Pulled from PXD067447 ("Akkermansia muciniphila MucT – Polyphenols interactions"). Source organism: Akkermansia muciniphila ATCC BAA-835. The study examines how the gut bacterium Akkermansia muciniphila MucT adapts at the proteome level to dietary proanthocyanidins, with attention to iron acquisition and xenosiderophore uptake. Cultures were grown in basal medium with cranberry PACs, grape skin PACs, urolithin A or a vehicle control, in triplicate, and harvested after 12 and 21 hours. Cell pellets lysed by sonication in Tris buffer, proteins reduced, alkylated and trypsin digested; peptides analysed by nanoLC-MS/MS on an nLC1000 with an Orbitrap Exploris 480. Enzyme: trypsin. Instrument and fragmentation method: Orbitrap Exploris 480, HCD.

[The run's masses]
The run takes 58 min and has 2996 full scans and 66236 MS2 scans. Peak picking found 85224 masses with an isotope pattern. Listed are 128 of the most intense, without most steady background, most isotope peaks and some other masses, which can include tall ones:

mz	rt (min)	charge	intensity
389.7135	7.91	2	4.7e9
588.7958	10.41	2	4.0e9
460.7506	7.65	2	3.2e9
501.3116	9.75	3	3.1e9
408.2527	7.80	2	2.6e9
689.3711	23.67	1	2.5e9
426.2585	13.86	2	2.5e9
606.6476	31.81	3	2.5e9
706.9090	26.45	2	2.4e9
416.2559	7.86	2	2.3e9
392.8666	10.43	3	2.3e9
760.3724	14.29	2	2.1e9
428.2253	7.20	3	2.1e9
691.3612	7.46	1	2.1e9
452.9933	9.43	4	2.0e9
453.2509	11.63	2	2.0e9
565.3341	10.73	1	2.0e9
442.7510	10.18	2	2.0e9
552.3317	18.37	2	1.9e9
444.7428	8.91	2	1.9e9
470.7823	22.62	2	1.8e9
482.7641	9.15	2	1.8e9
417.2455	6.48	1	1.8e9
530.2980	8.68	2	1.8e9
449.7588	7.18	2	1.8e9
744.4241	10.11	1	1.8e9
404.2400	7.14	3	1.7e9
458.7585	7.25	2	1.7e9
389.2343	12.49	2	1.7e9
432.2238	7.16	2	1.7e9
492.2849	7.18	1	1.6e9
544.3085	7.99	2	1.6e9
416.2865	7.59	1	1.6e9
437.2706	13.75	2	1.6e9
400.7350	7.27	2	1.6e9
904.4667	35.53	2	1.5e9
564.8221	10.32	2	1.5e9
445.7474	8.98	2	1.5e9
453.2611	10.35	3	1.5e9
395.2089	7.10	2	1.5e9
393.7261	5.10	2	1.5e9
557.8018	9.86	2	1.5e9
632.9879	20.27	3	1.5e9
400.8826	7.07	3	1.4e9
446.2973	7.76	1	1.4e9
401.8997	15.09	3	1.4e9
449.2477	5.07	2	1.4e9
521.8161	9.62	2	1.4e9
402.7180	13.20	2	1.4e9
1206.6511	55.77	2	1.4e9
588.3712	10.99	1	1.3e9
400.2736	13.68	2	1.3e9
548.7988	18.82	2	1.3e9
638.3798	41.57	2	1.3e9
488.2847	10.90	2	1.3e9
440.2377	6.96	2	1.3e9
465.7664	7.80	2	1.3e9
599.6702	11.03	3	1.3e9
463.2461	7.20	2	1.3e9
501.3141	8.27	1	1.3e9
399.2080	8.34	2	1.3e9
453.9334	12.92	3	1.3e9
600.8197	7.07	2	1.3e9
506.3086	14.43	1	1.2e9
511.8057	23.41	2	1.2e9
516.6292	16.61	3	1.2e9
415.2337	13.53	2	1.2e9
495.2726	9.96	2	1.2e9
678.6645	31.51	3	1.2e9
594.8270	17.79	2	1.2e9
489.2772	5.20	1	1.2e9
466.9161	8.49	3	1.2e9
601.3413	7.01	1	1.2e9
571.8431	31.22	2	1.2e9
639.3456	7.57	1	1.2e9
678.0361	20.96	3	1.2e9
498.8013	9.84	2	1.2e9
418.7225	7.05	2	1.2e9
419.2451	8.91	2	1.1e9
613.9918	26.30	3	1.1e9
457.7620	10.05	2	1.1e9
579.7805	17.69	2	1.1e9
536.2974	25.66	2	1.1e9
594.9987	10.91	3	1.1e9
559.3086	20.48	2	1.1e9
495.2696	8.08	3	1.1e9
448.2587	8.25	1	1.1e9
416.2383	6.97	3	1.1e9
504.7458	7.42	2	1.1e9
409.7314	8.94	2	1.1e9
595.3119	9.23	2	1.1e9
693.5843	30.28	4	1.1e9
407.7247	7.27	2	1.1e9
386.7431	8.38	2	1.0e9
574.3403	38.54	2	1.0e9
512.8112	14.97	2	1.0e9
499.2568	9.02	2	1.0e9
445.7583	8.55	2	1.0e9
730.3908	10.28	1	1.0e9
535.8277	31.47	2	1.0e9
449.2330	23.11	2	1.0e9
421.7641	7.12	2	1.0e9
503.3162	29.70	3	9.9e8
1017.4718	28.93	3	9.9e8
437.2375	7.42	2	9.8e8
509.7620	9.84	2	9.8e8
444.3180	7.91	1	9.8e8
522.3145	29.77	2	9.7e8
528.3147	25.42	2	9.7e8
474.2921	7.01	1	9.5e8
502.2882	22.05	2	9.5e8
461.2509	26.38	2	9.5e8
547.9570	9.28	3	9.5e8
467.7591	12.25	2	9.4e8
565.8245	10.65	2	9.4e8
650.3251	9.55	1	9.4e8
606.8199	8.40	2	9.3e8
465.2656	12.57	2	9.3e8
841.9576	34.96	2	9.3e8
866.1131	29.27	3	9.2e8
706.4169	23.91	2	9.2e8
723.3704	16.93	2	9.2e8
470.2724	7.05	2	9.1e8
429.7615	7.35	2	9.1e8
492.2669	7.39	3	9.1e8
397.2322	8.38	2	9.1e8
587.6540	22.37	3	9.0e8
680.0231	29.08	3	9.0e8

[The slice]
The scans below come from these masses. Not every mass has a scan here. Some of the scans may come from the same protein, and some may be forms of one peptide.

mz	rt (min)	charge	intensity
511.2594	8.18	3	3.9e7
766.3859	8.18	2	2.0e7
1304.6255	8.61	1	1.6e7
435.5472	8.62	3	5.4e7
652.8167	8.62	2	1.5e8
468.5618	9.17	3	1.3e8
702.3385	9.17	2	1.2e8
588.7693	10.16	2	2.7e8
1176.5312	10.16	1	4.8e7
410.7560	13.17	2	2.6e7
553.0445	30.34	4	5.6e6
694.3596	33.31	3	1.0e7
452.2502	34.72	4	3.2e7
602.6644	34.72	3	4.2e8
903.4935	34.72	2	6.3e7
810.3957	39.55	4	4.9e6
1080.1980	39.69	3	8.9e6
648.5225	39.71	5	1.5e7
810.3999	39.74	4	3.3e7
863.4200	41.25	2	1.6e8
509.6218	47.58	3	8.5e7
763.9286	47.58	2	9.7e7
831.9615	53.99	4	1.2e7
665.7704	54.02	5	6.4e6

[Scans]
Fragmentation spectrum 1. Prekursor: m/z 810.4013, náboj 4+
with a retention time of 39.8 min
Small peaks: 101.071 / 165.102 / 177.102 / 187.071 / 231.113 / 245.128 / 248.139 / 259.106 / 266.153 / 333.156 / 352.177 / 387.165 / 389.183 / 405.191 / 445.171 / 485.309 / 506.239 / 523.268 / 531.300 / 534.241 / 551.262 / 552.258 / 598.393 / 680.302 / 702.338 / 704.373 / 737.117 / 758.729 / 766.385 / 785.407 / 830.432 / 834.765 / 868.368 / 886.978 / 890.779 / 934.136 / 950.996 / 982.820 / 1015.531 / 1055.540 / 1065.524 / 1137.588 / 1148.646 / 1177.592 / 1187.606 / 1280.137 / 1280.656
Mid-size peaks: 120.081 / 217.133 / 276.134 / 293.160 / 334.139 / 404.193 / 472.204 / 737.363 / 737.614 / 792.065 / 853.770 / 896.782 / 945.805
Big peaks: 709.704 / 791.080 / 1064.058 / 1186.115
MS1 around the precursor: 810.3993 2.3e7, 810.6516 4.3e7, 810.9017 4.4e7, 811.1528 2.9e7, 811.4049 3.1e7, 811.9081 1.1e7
Explained peaks:
ion	m/z
a2	101.071
imm F	120.081
int. EG	187.071
int. PF-CO	217.133
int. PF	245.128
a3	248.139
y4++	266.153
b3	276.134
int. GFQ	333.156
int. FEG	334.139
y6++	352.177
b4-NH3	387.165
b4	404.193
a5	523.268
y4	531.300
b5-NH3	534.241
b5	551.262
b6	680.302
y13++	702.338
y19+++	709.704
y20+++	758.729
y14++	766.385
y21+++	791.080
y15++	830.432
y22+++	834.765
y23+++	853.770
b8	868.368
y16++	886.978
y24+++	896.782
y25+++	945.805
y17++	950.996
y18++	1015.531
y19-NH3++	1055.540
y19++	1064.058
y20++	1137.588
y21-NH3++	1177.592
y21++	1186.115
y23++	1280.137
Putative IDs: {"AGFQFEGMPFPEQLKKVQAAMAEGDERAR": "near certain, 99%"}

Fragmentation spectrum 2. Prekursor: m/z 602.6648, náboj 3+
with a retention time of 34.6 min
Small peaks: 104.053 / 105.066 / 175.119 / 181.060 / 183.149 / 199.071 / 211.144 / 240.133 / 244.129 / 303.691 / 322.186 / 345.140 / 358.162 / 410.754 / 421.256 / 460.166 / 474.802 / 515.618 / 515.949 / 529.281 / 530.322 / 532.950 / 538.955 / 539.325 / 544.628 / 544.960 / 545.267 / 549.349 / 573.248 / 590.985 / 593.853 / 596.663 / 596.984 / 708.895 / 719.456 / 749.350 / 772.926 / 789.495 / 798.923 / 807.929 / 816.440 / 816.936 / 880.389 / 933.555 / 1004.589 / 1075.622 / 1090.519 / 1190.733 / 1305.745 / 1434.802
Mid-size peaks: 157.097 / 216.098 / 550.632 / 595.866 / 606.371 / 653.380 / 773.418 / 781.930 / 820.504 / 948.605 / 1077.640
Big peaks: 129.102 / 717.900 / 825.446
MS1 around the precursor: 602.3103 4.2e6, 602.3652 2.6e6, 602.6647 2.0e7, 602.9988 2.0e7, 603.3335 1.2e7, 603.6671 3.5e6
Explained peaks:
ion	m/z
a2	129.102
b2	157.097
y1	175.119
int. SQ	216.098
b3	244.129
y5++	303.691
y2	322.186
int. SQE	345.140
int. EDI	358.162
y7++	410.754
y3	421.256
int. SQED	460.166
y8++	474.802
y9-H2O++	530.322
y9++	539.325
y4	549.349
y14+++	550.632
y10++	595.866
prec-H2O+++	596.663
prec-NH3+++	596.984
y5	606.371
y11++	653.380
y12-H2O++	708.895
y12++	717.900
y6	719.456
y13-H2O++	772.926
y13-NH3++	773.418
y13++	781.930
b15-NH3++	807.929
b15++	816.440
y14-NH3++	816.936
y7	820.504
y14++	825.446
y8	948.605
y9	1077.640
y10	1190.733
y11	1305.745
y12	1434.802
Putative IDs: {"GVSQEDIEKTLGKVFR": "near certain, 99%"}
Looks chimeric with: KAAGSFLALLGR [z=2] - y7 789.495, y9 933.555, y10 1004.589, y11 1075.622

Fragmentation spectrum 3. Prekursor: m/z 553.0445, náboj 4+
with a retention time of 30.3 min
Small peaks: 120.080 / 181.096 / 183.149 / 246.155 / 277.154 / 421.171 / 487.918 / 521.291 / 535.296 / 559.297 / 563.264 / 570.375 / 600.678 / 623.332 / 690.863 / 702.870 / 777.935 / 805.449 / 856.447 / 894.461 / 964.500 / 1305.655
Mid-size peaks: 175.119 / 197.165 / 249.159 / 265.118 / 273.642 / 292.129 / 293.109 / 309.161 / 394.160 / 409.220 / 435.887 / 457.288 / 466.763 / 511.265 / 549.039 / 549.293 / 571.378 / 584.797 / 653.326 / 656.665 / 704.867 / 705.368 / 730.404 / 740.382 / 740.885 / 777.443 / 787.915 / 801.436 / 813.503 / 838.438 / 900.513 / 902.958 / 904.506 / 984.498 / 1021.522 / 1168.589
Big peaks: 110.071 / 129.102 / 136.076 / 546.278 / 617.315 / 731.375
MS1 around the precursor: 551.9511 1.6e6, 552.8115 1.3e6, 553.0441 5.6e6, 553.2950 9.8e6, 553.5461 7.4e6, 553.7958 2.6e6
Explained peaks:
ion	m/z
imm H	110.071
imm F	120.080
imm Y	136.076
y1	175.119
y2	246.155
int. IY-CO	249.159
y4++	273.642
int. IY	277.154
int. GYA	292.129
y5++	309.161
int. YET	394.160
y3	409.220
y11+++	435.887
y13+++	487.918
y9++	511.265
b9++	521.291
y4	546.278
y15+++	559.297
y10++	584.797
y5	617.315
b11++	623.332
y11++	653.326
y17+++	656.665
b12++	704.867
b12++ 13C	705.368
y6	730.404
y13++	731.375
b13++	740.382
b13++ 13C	740.885
y14++	787.915
y7	801.436
b7	805.449
y15++	838.438
y16++	902.958
b8	904.506
y8	964.500
y17++	984.498
y9	1021.522
y10	1168.589
y11	1305.655
Putative IDs: {"KIYETIGVHFGYAIAHYAR": "near certain, 99%"}

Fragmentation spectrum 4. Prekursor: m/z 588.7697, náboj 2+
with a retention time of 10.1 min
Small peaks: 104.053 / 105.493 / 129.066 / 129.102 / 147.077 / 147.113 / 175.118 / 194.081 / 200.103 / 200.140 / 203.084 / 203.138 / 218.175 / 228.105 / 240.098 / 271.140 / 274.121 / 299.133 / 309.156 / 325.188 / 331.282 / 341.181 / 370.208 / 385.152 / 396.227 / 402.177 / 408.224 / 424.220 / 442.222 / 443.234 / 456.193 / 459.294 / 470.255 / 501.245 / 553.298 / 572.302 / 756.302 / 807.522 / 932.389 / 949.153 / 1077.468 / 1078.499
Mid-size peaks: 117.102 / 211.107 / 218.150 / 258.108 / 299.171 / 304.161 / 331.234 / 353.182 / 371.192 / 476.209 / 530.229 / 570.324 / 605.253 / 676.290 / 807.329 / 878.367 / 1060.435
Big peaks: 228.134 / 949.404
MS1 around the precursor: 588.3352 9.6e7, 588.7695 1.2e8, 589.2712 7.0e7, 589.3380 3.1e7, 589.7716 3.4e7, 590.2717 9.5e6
Explained peaks:
ion	m/z
imm M	104.053
y1	175.118
int. QA	200.103
a2	200.140
int. AM	203.084
b2-NH3	211.107
b2	228.134
int. AEG-H2O	240.098
int. AEG	258.108
int. QAA	271.140
int. AAM	274.121
b3	299.171
y2	304.161
b4-NH3	353.182
b4	370.208
y4	476.209
b5	501.245
y10-H2O++	530.229
y5	605.253
y6	676.290
y7	807.329
y8	878.367
y9	949.404
y10-NH3	1060.435
y10	1077.468
Putative IDs: {"VQAAMAEGDER": "near certain, 99%"}

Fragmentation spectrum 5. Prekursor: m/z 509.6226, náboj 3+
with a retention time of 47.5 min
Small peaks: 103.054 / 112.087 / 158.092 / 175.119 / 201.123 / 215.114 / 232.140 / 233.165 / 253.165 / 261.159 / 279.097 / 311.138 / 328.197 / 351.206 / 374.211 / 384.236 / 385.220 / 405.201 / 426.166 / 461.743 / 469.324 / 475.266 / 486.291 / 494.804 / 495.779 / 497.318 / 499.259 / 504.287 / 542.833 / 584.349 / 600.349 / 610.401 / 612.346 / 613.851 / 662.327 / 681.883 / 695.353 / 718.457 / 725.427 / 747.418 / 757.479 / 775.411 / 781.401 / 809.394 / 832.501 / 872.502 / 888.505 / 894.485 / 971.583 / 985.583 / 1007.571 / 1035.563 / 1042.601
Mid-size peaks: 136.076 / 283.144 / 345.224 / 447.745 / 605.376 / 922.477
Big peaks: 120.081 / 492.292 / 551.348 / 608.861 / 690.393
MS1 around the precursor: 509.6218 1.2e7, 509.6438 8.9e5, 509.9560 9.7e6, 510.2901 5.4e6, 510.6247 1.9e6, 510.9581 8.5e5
Explained peaks:
ion	m/z
imm R-NH3	112.087
imm F	120.081
imm Y	136.076
y1-NH3	158.092
y1	175.119
y2-NH3	215.114
y2	232.140
int. LF-CO	233.165
int. LF	261.159
int. YD	279.097
a2	283.144
b2	311.138
y3-NH3	328.197
y3	345.224
int. IRN	384.236
int. DIR	385.220
b6++	405.201
b3	426.166
b7++	461.743
y4-NH3	475.266
y8-NH3++	486.291
y4	492.292
y8++	494.804
int. IRNL	497.318
int. DIRN	499.259
y9-NH3++	542.833
y9++	551.348
y10-NH3++	600.349
y5	605.376
y10++	608.861
y11-NH3++	681.883
y11++	690.393
b5	695.353
y6	718.457
a6	781.401
b6	809.394
y7	832.501
a7	894.485
b7	922.477
y8-NH3	971.583
a8	1007.571
b8	1035.563
Putative IDs: {"FYDIRNLLFLGR": "near certain, 99%"}

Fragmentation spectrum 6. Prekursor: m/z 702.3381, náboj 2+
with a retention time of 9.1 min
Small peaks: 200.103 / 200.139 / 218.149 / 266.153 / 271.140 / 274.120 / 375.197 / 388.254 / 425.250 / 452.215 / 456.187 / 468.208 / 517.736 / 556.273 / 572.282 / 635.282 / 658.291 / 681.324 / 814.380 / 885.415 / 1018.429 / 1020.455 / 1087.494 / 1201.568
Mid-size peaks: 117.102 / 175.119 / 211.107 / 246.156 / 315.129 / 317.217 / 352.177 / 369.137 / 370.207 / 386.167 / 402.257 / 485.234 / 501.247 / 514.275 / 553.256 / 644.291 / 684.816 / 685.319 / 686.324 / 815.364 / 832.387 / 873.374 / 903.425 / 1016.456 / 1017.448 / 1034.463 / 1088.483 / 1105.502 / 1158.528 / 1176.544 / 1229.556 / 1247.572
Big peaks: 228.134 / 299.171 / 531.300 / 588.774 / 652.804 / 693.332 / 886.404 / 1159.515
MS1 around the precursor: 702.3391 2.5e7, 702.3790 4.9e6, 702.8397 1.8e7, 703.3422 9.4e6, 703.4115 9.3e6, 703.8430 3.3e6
Compared with scan 4, this peptide measures about 227.14 Da heavier. Shared peaks include scan 4's b2, b3, b4, b5 and y1. Moved by the same mass: scan 4's y2 to 531.300 (y4 here), y5 to 832.387 (y7 here), y6 to 903.425 (y8 here), y7 to 1034.463 (y9 here), y8 to 1105.502 (y10 here).
Explained peaks:
ion	m/z
y1	175.119
int. QA	200.103
a2	200.139
b2-NH3	211.107
b2	228.134
y2	246.156
int. QAA	271.140
int. AAM	274.120
b3	299.171
y6++	352.177
b4	370.207
y3	402.257
y8++	452.215
b5	501.247
y4-NH3	514.275
y9++	517.736
y4	531.300
y10++	553.256
b6	572.282
y11++	588.774
y12-NH3++	644.291
y12++	652.804
y6-NH3	686.324
prec-H2O++	693.332
y7-H2O	814.380
y7-NH3	815.364
y7	832.387
b9	873.374
y8-H2O	885.415
y8-NH3	886.404
y8	903.425
y9-H2O	1016.456
y9-NH3	1017.448
y9	1034.463
y10-H2O	1087.494
y10-NH3	1088.483
y10	1105.502
b11	1158.528
y11-NH3	1159.515
y11	1176.544
a12	1201.568
b12	1229.556
Putative IDs: {"VQAAMAEGDERAR": "near certain, 99%"}

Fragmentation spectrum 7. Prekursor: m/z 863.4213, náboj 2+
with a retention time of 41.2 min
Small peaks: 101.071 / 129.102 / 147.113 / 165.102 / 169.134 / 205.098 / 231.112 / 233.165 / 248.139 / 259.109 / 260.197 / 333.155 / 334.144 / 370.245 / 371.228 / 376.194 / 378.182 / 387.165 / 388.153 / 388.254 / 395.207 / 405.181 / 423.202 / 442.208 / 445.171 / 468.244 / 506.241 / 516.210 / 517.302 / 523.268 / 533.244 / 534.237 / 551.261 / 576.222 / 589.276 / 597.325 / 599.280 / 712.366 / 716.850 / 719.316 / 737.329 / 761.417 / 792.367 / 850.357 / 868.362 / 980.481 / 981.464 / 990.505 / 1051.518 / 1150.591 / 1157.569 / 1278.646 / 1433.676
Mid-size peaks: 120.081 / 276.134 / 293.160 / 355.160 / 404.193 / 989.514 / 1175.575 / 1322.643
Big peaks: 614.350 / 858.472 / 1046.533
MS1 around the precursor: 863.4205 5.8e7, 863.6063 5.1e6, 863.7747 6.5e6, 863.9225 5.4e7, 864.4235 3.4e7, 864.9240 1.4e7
Relative to scan 1, this peptide measures about 1512.75 Da lighter. The peaks in common include scan 1's b3, b4, b5 and b8.
Explained peaks:
ion	m/z
a2	101.071
imm F	120.081
y1-H2O	129.102
y1	147.113
int. GF	205.098
a3	248.139
y2	260.197
b3	276.134
int. GFQ	333.155
int. PEQ	355.160
y3-H2O	370.245
y3-NH3	371.228
a4	376.194
b4-NH3	387.165
y3	388.254
b4	404.193
int. FQF	423.202
int. PEQL	468.244
y4	517.302
a5	523.268
b5-NH3	534.237
b5	551.261
y5-NH3	597.325
int. PFPEQ	599.280
y5	614.350
int. PFPEQL	712.366
y12-H2O++	716.850
b7-H2O	719.316
b7	737.329
y6	761.417
b8-H2O	850.357
y7	858.472
b8	868.362
y8	989.514
y9	1046.533
y10-H2O	1157.569
y10	1175.575
y11	1322.643
y12-NH3	1433.676
Putative IDs: {"AGFQFEGMPFPEQLK": "near certain, 99%"}

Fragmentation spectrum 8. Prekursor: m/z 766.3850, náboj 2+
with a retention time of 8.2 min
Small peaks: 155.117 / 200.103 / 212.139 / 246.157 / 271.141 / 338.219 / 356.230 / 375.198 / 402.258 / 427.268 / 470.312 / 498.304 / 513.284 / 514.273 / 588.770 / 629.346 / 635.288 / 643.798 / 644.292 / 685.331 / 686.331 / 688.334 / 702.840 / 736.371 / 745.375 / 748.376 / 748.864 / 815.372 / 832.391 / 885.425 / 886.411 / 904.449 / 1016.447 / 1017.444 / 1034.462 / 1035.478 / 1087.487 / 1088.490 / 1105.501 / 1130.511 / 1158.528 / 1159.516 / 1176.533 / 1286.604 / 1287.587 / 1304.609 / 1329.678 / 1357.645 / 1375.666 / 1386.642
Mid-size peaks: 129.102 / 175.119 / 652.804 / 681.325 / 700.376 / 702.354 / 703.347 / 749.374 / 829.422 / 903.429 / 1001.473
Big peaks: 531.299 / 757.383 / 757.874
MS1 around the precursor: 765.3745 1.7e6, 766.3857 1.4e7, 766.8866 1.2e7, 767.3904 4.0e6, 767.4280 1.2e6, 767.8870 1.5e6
Compared with scan 6, the neutral mass is about 128.09 Da heavier. The peaks in common include scan 6's y4, y7, y8, y9, y10, y11, y11++ and y12++. Shifted by that mass: scan 6's b2 to 356.230 (b3 here), b3 to 427.268 (b4 here), b4 to 498.304 (b5 here), b5 to 629.346 (b6 here), b6 to 700.376 (b7 here).
Explained peaks:
ion	m/z
y1	175.119
int. QA	200.103
y2	246.157
int. QAA	271.141
b3-H2O	338.219
b3	356.230
y3	402.258
b4	427.268
a5	470.312
b5	498.304
y4-H2O	513.284
y4-NH3	514.273
y4	531.299
y11++	588.770
b6	629.346
b12-NH3++	635.288
y12-H2O++	643.798
y12-NH3++	644.292
y12++	652.804
y6-H2O	685.331
y6-NH3	686.331
b7	700.376
y6	703.347
prec-H2O++	757.383
prec-NH3++	757.874
y7-NH3	815.372
b8	829.422
y7	832.391
y8-H2O	885.425
y8-NH3	886.411
y8	903.429
b10	1001.473
y9-H2O	1016.447
y9-NH3	1017.444
y9	1034.462
y10-H2O	1087.487
y10-NH3	1088.490
y10	1105.501
b11	1130.511
y11-H2O	1158.528
y11-NH3	1159.516
y11	1176.533
b12	1286.604
y12-NH3	1287.587
y12	1304.609
b13	1357.645
y13-NH3	1386.642
Putative IDs: {"KVQAAMAEGDERAR": "near certain, 99%"}

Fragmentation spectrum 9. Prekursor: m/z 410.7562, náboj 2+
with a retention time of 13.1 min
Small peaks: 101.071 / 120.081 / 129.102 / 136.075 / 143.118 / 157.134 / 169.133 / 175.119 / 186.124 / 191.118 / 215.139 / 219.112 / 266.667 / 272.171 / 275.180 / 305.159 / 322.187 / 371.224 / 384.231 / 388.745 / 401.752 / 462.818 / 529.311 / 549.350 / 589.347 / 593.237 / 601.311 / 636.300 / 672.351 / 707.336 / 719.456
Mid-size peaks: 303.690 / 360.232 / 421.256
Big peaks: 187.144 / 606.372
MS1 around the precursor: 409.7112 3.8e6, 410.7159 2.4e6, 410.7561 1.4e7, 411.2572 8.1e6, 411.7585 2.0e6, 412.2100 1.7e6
Against scan 2, this peptide measures about 985.47 Da lighter. The peaks in common include scan 2's y1, y2, y3, y4, y5, y5++ and y6.
Explained peaks:
ion	m/z
imm F	120.081
y1	175.119
int. GK	186.124
a2	187.144
b2	215.139
y4-NH3++	266.667
y4++	275.180
y5++	303.690
y2-NH3	305.159
y2	322.187
y6++	360.232
prec-H2O++	401.752
y3	421.256
y4	549.350
y5-NH3	589.347
y5	606.372
y6	719.456
Putative IDs: {"TLGKVFR": "near certain, 99%"}

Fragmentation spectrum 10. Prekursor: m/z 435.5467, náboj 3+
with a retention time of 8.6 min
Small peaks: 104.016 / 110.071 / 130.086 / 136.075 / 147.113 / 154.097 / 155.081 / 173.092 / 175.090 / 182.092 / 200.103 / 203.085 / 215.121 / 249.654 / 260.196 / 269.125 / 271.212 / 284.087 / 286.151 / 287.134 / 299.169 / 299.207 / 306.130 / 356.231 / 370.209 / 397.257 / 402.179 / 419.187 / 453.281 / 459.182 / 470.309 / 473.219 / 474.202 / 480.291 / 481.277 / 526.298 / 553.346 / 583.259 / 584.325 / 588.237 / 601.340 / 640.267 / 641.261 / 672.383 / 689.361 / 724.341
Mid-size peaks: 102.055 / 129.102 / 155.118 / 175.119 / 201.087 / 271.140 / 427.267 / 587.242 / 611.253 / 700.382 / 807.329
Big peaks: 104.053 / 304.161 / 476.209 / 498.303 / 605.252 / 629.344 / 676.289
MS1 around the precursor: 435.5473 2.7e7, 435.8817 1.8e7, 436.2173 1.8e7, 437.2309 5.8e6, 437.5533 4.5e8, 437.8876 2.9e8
Compared with scan 4, the neutral mass is about 128.09 Da heavier. The peaks in common include that scan's y1, y2, y4, y5, y6 and y7. Shifted by that mass: scan 4's b2 to 356.231 (b3 here), b3 to 427.267 (b4 here), b4 to 498.303 (b5 here), b5 to 629.344 (b6 here).
Explained peaks:
ion	m/z
imm E	102.055
imm M	104.053
int. AE-CO	173.092
int. AM-CO	175.090
y1	175.119
int. QA	200.103
int. AE	201.087
int. AM	203.085
b5++	249.654
int. QAA	271.140
y2-H2O	286.151
y2-NH3	287.134
int. VQA	299.169
y2	304.161
b3	356.231
int. VQAA	370.209
int. QAAM	402.179
y3	419.187
b4	427.267
y4-NH3	459.182
a5	470.309
y4	476.209
b5-H2O	480.291
b5-NH3	481.277
b5	498.303
y5-H2O	587.242
y5	605.252
b6	629.344
a7	672.383
y6	676.289
b7	700.382
y7	807.329
Putative IDs: {"KVQAAMAEGDER": "near certain, 99%"}

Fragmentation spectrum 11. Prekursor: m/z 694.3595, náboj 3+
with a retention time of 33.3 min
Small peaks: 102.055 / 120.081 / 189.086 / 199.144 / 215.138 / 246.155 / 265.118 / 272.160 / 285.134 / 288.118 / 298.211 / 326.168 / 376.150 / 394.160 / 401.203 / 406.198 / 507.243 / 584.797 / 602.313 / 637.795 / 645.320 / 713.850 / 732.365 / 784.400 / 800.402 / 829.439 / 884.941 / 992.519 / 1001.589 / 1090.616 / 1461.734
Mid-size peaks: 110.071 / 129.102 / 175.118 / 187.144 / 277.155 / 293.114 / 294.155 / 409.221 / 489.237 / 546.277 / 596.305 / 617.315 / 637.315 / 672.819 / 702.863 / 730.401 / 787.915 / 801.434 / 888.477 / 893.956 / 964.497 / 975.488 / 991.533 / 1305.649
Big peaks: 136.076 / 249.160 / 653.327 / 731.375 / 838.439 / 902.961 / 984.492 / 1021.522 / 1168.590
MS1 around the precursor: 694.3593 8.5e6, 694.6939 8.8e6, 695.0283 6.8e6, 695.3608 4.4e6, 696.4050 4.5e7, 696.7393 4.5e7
Compared with scan 3, the neutral mass is about 128.09 Da lighter. The peaks in common include that scan's y10++, y11, y11++, y13++, y14++, y15++, y16++ and y17++.
Explained peaks:
ion	m/z
imm E	102.055
imm H	110.071
imm F	120.081
imm Y	136.076
y1	175.118
int. TI-CO	187.144
int. TI	215.138
y2	246.155
a2	249.160
int. YE-CO	265.118
int. TIG	272.160
b2	277.155
int. HF	285.134
int. YE	293.114
int. GVH	294.155
int. YET-H2O	376.150
int. YET	394.160
int. ETIG	401.203
b3	406.198
y3	409.221
b4-H2O	489.237
b4	507.243
y4	546.277
y10++	584.797
b5-H2O	602.313
y5	617.315
y11++	653.327
y12++	702.863
y6	730.401
y13++	731.375
y14++	787.915
y7	801.434
y15-H2O++	829.439
y15++	838.439
y16-H2O++	893.956
y16++	902.961
y8	964.497
y17-H2O++	975.488
y17++	984.492
y9	1021.522
y10	1168.590
y11	1305.649
y13	1461.734
Putative IDs: {"IYETIGVHFGYAIAHYAR": "near certain, 99%"}

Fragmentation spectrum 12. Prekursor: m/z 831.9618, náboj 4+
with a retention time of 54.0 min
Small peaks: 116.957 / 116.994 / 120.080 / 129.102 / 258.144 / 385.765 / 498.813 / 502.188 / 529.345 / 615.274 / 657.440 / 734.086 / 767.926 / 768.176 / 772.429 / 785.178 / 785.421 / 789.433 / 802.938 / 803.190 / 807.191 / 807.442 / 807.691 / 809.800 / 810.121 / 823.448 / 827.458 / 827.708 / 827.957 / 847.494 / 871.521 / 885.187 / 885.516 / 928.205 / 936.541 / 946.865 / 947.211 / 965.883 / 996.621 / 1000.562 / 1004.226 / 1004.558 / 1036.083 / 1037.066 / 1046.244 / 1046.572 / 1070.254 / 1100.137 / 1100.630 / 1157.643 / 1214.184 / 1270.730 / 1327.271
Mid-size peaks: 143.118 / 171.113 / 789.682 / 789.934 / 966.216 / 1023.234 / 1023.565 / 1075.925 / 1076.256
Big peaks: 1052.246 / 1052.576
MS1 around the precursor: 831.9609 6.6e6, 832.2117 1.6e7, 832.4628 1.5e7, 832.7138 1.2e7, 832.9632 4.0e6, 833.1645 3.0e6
Explained peaks:
ion	m/z
imm F	120.080
a2	143.118
b2	171.113
b3	258.144
y6++	385.765
y8++	498.813
y4	529.345
y5	657.440
y28++++	789.433
y28++++ 13C	789.682
y28++++ 13C2	789.934
y29++++	807.191
y29++++ 13C	807.442
y29++++ 13C2	807.691
y20+++	809.800
prec-H2O++++	827.458
prec-NH3++++	827.708
prec-NH3++++ 13C	827.957
y21+++	847.494
y14++	871.521
y22+++	885.187
y22+++ 13C	885.516
y24+++	946.865
y25+++	965.883
y25+++ 13C	966.216
y8	996.621
y16++	1000.562
y26+++	1004.226
y26+++ 13C	1004.558
y27+++	1023.234
y27+++ 13C	1023.565
y17++	1036.083
y28+++	1052.246
y28+++ 13C	1052.576
y29+++	1075.925
y29+++ 13C	1076.256
y18++	1100.137
y18++ 13C	1100.630
y19++	1157.643
y20++	1214.184
y21++	1270.730
y22++	1327.271
Putative IDs: {"VASGDGGQIIIDKAEEVLRTEFPELKIQLR": "near certain, 99%"}

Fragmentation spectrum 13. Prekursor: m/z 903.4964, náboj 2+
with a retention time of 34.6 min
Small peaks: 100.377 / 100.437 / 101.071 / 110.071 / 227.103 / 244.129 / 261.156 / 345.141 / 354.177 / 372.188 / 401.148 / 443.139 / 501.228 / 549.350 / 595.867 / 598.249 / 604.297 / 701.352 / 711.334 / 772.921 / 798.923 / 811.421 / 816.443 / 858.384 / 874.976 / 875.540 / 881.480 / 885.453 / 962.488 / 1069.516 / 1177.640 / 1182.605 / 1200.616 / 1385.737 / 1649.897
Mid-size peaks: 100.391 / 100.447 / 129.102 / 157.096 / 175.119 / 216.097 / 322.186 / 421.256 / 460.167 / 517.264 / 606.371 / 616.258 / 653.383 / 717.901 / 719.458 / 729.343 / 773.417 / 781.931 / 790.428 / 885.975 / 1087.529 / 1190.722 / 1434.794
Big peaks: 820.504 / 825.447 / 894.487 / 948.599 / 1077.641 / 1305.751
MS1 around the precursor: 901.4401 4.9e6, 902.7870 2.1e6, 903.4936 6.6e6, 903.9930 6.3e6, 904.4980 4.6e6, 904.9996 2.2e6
The same neutral mass as scan 2, in a different charge state and at about the same time. Recurring here: scan 2's y10, y10++, y11, y11++, y12, y12++, y13++ and y14++.
Explained peaks:
ion	m/z
imm Q	101.071
a2	129.102
b2	157.096
y1	175.119
int. SQ	216.097
b3	244.129
y2	322.186
int. SQE	345.141
b4-H2O	354.177
b4	372.188
y3	421.256
int. SQED	460.167
b5	501.228
y4	549.350
y10++	595.867
b6-H2O	598.249
y5	606.371
b6	616.258
y11++	653.383
b7-H2O	711.334
y12++	717.901
y6	719.458
b7	729.343
y13-H2O++	772.921
y13-NH3++	773.417
y13++	781.931
b15++	816.443
y7	820.504
y14++	825.447
b8	858.384
y15++	874.976
prec-H2O++	894.487
y8	948.599
b10-H2O	1069.516
y9	1077.641
b10	1087.529
b11-H2O	1182.605
y10	1190.722
b11	1200.616
y11	1305.751
b13	1385.737
y12	1434.794
y14	1649.897
Putative IDs: {"GVSQEDIEKTLGKVFR": "near certain, 99%"}

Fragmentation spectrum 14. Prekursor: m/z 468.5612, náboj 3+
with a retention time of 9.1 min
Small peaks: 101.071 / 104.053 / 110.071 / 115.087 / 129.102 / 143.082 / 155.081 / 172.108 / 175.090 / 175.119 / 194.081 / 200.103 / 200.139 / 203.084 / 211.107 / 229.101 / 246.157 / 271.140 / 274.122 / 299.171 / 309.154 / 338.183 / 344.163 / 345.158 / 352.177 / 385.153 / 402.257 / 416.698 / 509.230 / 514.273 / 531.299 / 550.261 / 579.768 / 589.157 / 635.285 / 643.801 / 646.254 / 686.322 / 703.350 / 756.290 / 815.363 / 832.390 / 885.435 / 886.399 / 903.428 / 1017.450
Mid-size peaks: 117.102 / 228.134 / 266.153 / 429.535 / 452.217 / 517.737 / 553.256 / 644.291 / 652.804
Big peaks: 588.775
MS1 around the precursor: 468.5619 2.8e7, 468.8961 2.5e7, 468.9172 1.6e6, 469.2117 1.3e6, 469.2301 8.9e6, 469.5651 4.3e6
Same neutral mass as scan 6, at another charge and at about the same time. The peaks in common include scan 6's y6++, y7, y8, y8++, y9++, y10++, y11++ and y12++.
Explained peaks:
ion	m/z
imm Q	101.071
imm M	104.053
int. AA-CO	115.087
int. AA	143.082
int. QA-CO	172.108
int. AM-CO	175.090
y1	175.119
int. QA	200.103
a2	200.139
int. AM	203.084
b2-NH3	211.107
b2	228.134
y2	246.157
y4++	266.153
int. QAA	271.140
int. AAM	274.122
b3	299.171
int. AAMA	345.158
y6++	352.177
y3	402.257
y7++	416.698
y8++	452.217
y4-NH3	514.273
y9++	517.737
y4	531.299
y10++	553.256
b11++	579.768
y11++	588.775
y12-H2O++	643.801
y12-NH3++	644.291
y12++	652.804
y6-NH3	686.322
y6	703.350
y7-NH3	815.363
y7	832.390
y8-NH3	886.399
y8	903.428
y9-NH3	1017.450
Putative IDs: {"VQAAMAEGDERAR": "near certain, 99%"}

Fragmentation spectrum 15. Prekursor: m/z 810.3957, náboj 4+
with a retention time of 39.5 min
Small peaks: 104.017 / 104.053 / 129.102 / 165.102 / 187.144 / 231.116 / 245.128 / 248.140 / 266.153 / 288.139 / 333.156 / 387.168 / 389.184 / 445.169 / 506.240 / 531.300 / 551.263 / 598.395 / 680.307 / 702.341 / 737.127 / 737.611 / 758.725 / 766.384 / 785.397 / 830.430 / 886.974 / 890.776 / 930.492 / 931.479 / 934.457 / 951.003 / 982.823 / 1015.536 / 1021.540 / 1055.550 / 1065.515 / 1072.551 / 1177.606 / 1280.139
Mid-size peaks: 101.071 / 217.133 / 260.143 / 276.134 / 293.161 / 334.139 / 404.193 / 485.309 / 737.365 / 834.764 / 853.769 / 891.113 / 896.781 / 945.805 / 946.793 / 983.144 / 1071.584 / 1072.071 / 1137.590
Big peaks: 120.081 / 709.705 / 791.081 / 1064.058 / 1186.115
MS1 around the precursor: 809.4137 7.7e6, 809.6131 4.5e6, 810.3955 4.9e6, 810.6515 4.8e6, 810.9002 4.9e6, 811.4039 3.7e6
The same precursor as scan 1 and at about the same time. Shared peaks include scan 1's y20+++, y21++, y21+++, y22+++, y23++, y23+++, y24+++ and y25+++.
Explained peaks:
ion	m/z
a2	101.071
imm M	104.053
imm F	120.081
int. PF-CO	217.133
int. PF	245.128
a3	248.140
y4++	266.153
b3	276.134
int. GFQ	333.156
int. FEG	334.139
b4-NH3	387.168
b4	404.193
y4	531.300
b5	551.263
b6	680.307
y13++	702.341
y19+++	709.705
y20+++	758.725
y14++	766.384
y21+++	791.081
y15++	830.430
y22+++	834.764
y23+++	853.769
y16++	886.974
y24+++	896.781
y25+++	945.805
y17++	951.003
y18++	1015.536
y19-NH3++	1055.550
y19++	1064.058
y20++	1137.590
y21-NH3++	1177.606
y21++	1186.115
y23++	1280.139
Putative IDs: {"AGFQFEGMPFPEQLKKVQAAMAEGDERAR": "very likely, 90%"}

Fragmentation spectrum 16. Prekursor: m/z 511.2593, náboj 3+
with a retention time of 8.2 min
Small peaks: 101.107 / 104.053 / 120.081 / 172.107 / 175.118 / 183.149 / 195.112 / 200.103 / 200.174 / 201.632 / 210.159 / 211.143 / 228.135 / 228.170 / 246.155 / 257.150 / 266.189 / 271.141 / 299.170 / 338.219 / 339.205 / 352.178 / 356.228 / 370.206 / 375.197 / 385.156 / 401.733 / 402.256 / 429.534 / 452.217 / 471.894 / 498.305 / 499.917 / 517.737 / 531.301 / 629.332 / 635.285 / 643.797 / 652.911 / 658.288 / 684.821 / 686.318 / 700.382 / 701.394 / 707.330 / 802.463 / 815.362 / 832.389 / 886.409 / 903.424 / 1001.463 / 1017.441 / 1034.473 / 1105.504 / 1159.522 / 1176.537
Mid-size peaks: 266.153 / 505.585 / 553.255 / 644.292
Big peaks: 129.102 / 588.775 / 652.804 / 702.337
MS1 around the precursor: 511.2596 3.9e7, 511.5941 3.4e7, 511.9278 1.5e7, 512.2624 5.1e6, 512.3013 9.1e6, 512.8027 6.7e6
Same neutral mass as scan 8, in a different charge state and at about the same time. Recurring here: that scan's y4, y7, y8, y9, y10, y11, y11++ and y12++.
Explained peaks:
ion	m/z
a1	101.107
imm M	104.053
int. QA-CO	172.107
y1	175.118
int. QA	200.103
a2	200.174
y3++	201.632
b2-H2O	210.159
b2-NH3	211.143
int. VQ	228.135
b2	228.170
y2	246.155
y4-H2O++	257.150
y4++	266.153
int. QAA	271.141
int. VQA	299.170
b3-H2O	338.219
b3-NH3	339.205
y6++	352.178
b3	356.228
int. VQAA	370.206
y3	402.256
y8++	452.217
b5	498.305
prec-NH3+++	505.585
y9++	517.737
y4	531.301
y10++	553.255
y11++	588.775
y12-H2O++	643.797
y12-NH3++	644.292
y12++	652.804
y6-NH3	686.318
b7	700.382
y13++	702.337
y7-NH3	815.362
y7	832.389
y8	903.424
b10	1001.463
y9-NH3	1017.441
y9	1034.473
y10	1105.504
y11-NH3	1159.522
y11	1176.537
Putative IDs: {"KVQAAMAEGDERAR": "near certain, 99%"}

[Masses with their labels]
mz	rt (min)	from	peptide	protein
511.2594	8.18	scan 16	KVQAAMAEGDERAR	ROK family protein (B2UPF0)
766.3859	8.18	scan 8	KVQAAMAEGDERAR	ROK family protein (B2UPF0)
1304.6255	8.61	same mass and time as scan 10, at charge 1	KVQAAMAEGDER	ROK family protein (B2UPF0)
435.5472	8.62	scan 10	KVQAAMAEGDER	ROK family protein (B2UPF0)
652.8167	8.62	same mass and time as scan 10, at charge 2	KVQAAMAEGDER	ROK family protein (B2UPF0)
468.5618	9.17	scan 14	VQAAMAEGDERAR	ROK family protein (B2UPF0)
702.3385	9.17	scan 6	VQAAMAEGDERAR	ROK family protein (B2UPF0)
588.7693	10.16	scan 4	VQAAMAEGDER	ROK family protein (B2UPF0)
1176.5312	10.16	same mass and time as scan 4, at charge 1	VQAAMAEGDER	ROK family protein (B2UPF0)
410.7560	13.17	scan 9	TLGKVFR	ROK family protein (B2UPF0)
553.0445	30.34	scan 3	KIYETIGVHFGYAIAHYAR	ROK family protein (B2UPF0)
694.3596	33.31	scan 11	IYETIGVHFGYAIAHYAR	ROK family protein (B2UPF0)
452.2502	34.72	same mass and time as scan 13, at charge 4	GVSQEDIEKTLGKVFR	ROK family protein (B2UPF0)
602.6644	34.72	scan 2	GVSQEDIEKTLGKVFR	ROK family protein (B2UPF0)
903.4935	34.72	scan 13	GVSQEDIEKTLGKVFR	ROK family protein (B2UPF0)
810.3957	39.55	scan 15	AGFQFEGMPFPEQLKKVQAAMAEGDERAR	ROK family protein (B2UPF0)
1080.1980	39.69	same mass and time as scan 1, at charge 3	AGFQFEGMPFPEQLKKVQAAMAEGDERAR	ROK family protein (B2UPF0)
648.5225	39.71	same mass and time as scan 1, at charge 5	AGFQFEGMPFPEQLKKVQAAMAEGDERAR	ROK family protein (B2UPF0)
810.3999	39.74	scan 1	AGFQFEGMPFPEQLKKVQAAMAEGDERAR	ROK family protein (B2UPF0)
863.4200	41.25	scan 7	AGFQFEGMPFPEQLK	ROK family protein (B2UPF0)
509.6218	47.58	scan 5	FYDIRNLLFLGR	ROK family protein (B2UPF0)
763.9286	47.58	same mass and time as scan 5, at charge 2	FYDIRNLLFLGR	ROK family protein (B2UPF0)
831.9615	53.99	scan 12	VASGDGGQIIIDKAEEVLRTEFPELKIQLR	ROK family protein (B2UPF0)
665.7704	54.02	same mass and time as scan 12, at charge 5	VASGDGGQIIIDKAEEVLRTEFPELKIQLR	ROK family protein (B2UPF0)

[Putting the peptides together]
- Scans 1, 2, 3, 4, 5, 6, 7, 8, 9, 10, 11, 12, 13, 14, 15 and 16: 12 peptides of ROK family protein (Amuc_0590, B2UPF0). These scans cover residues 234-249 and 349-438 of its 460 residues.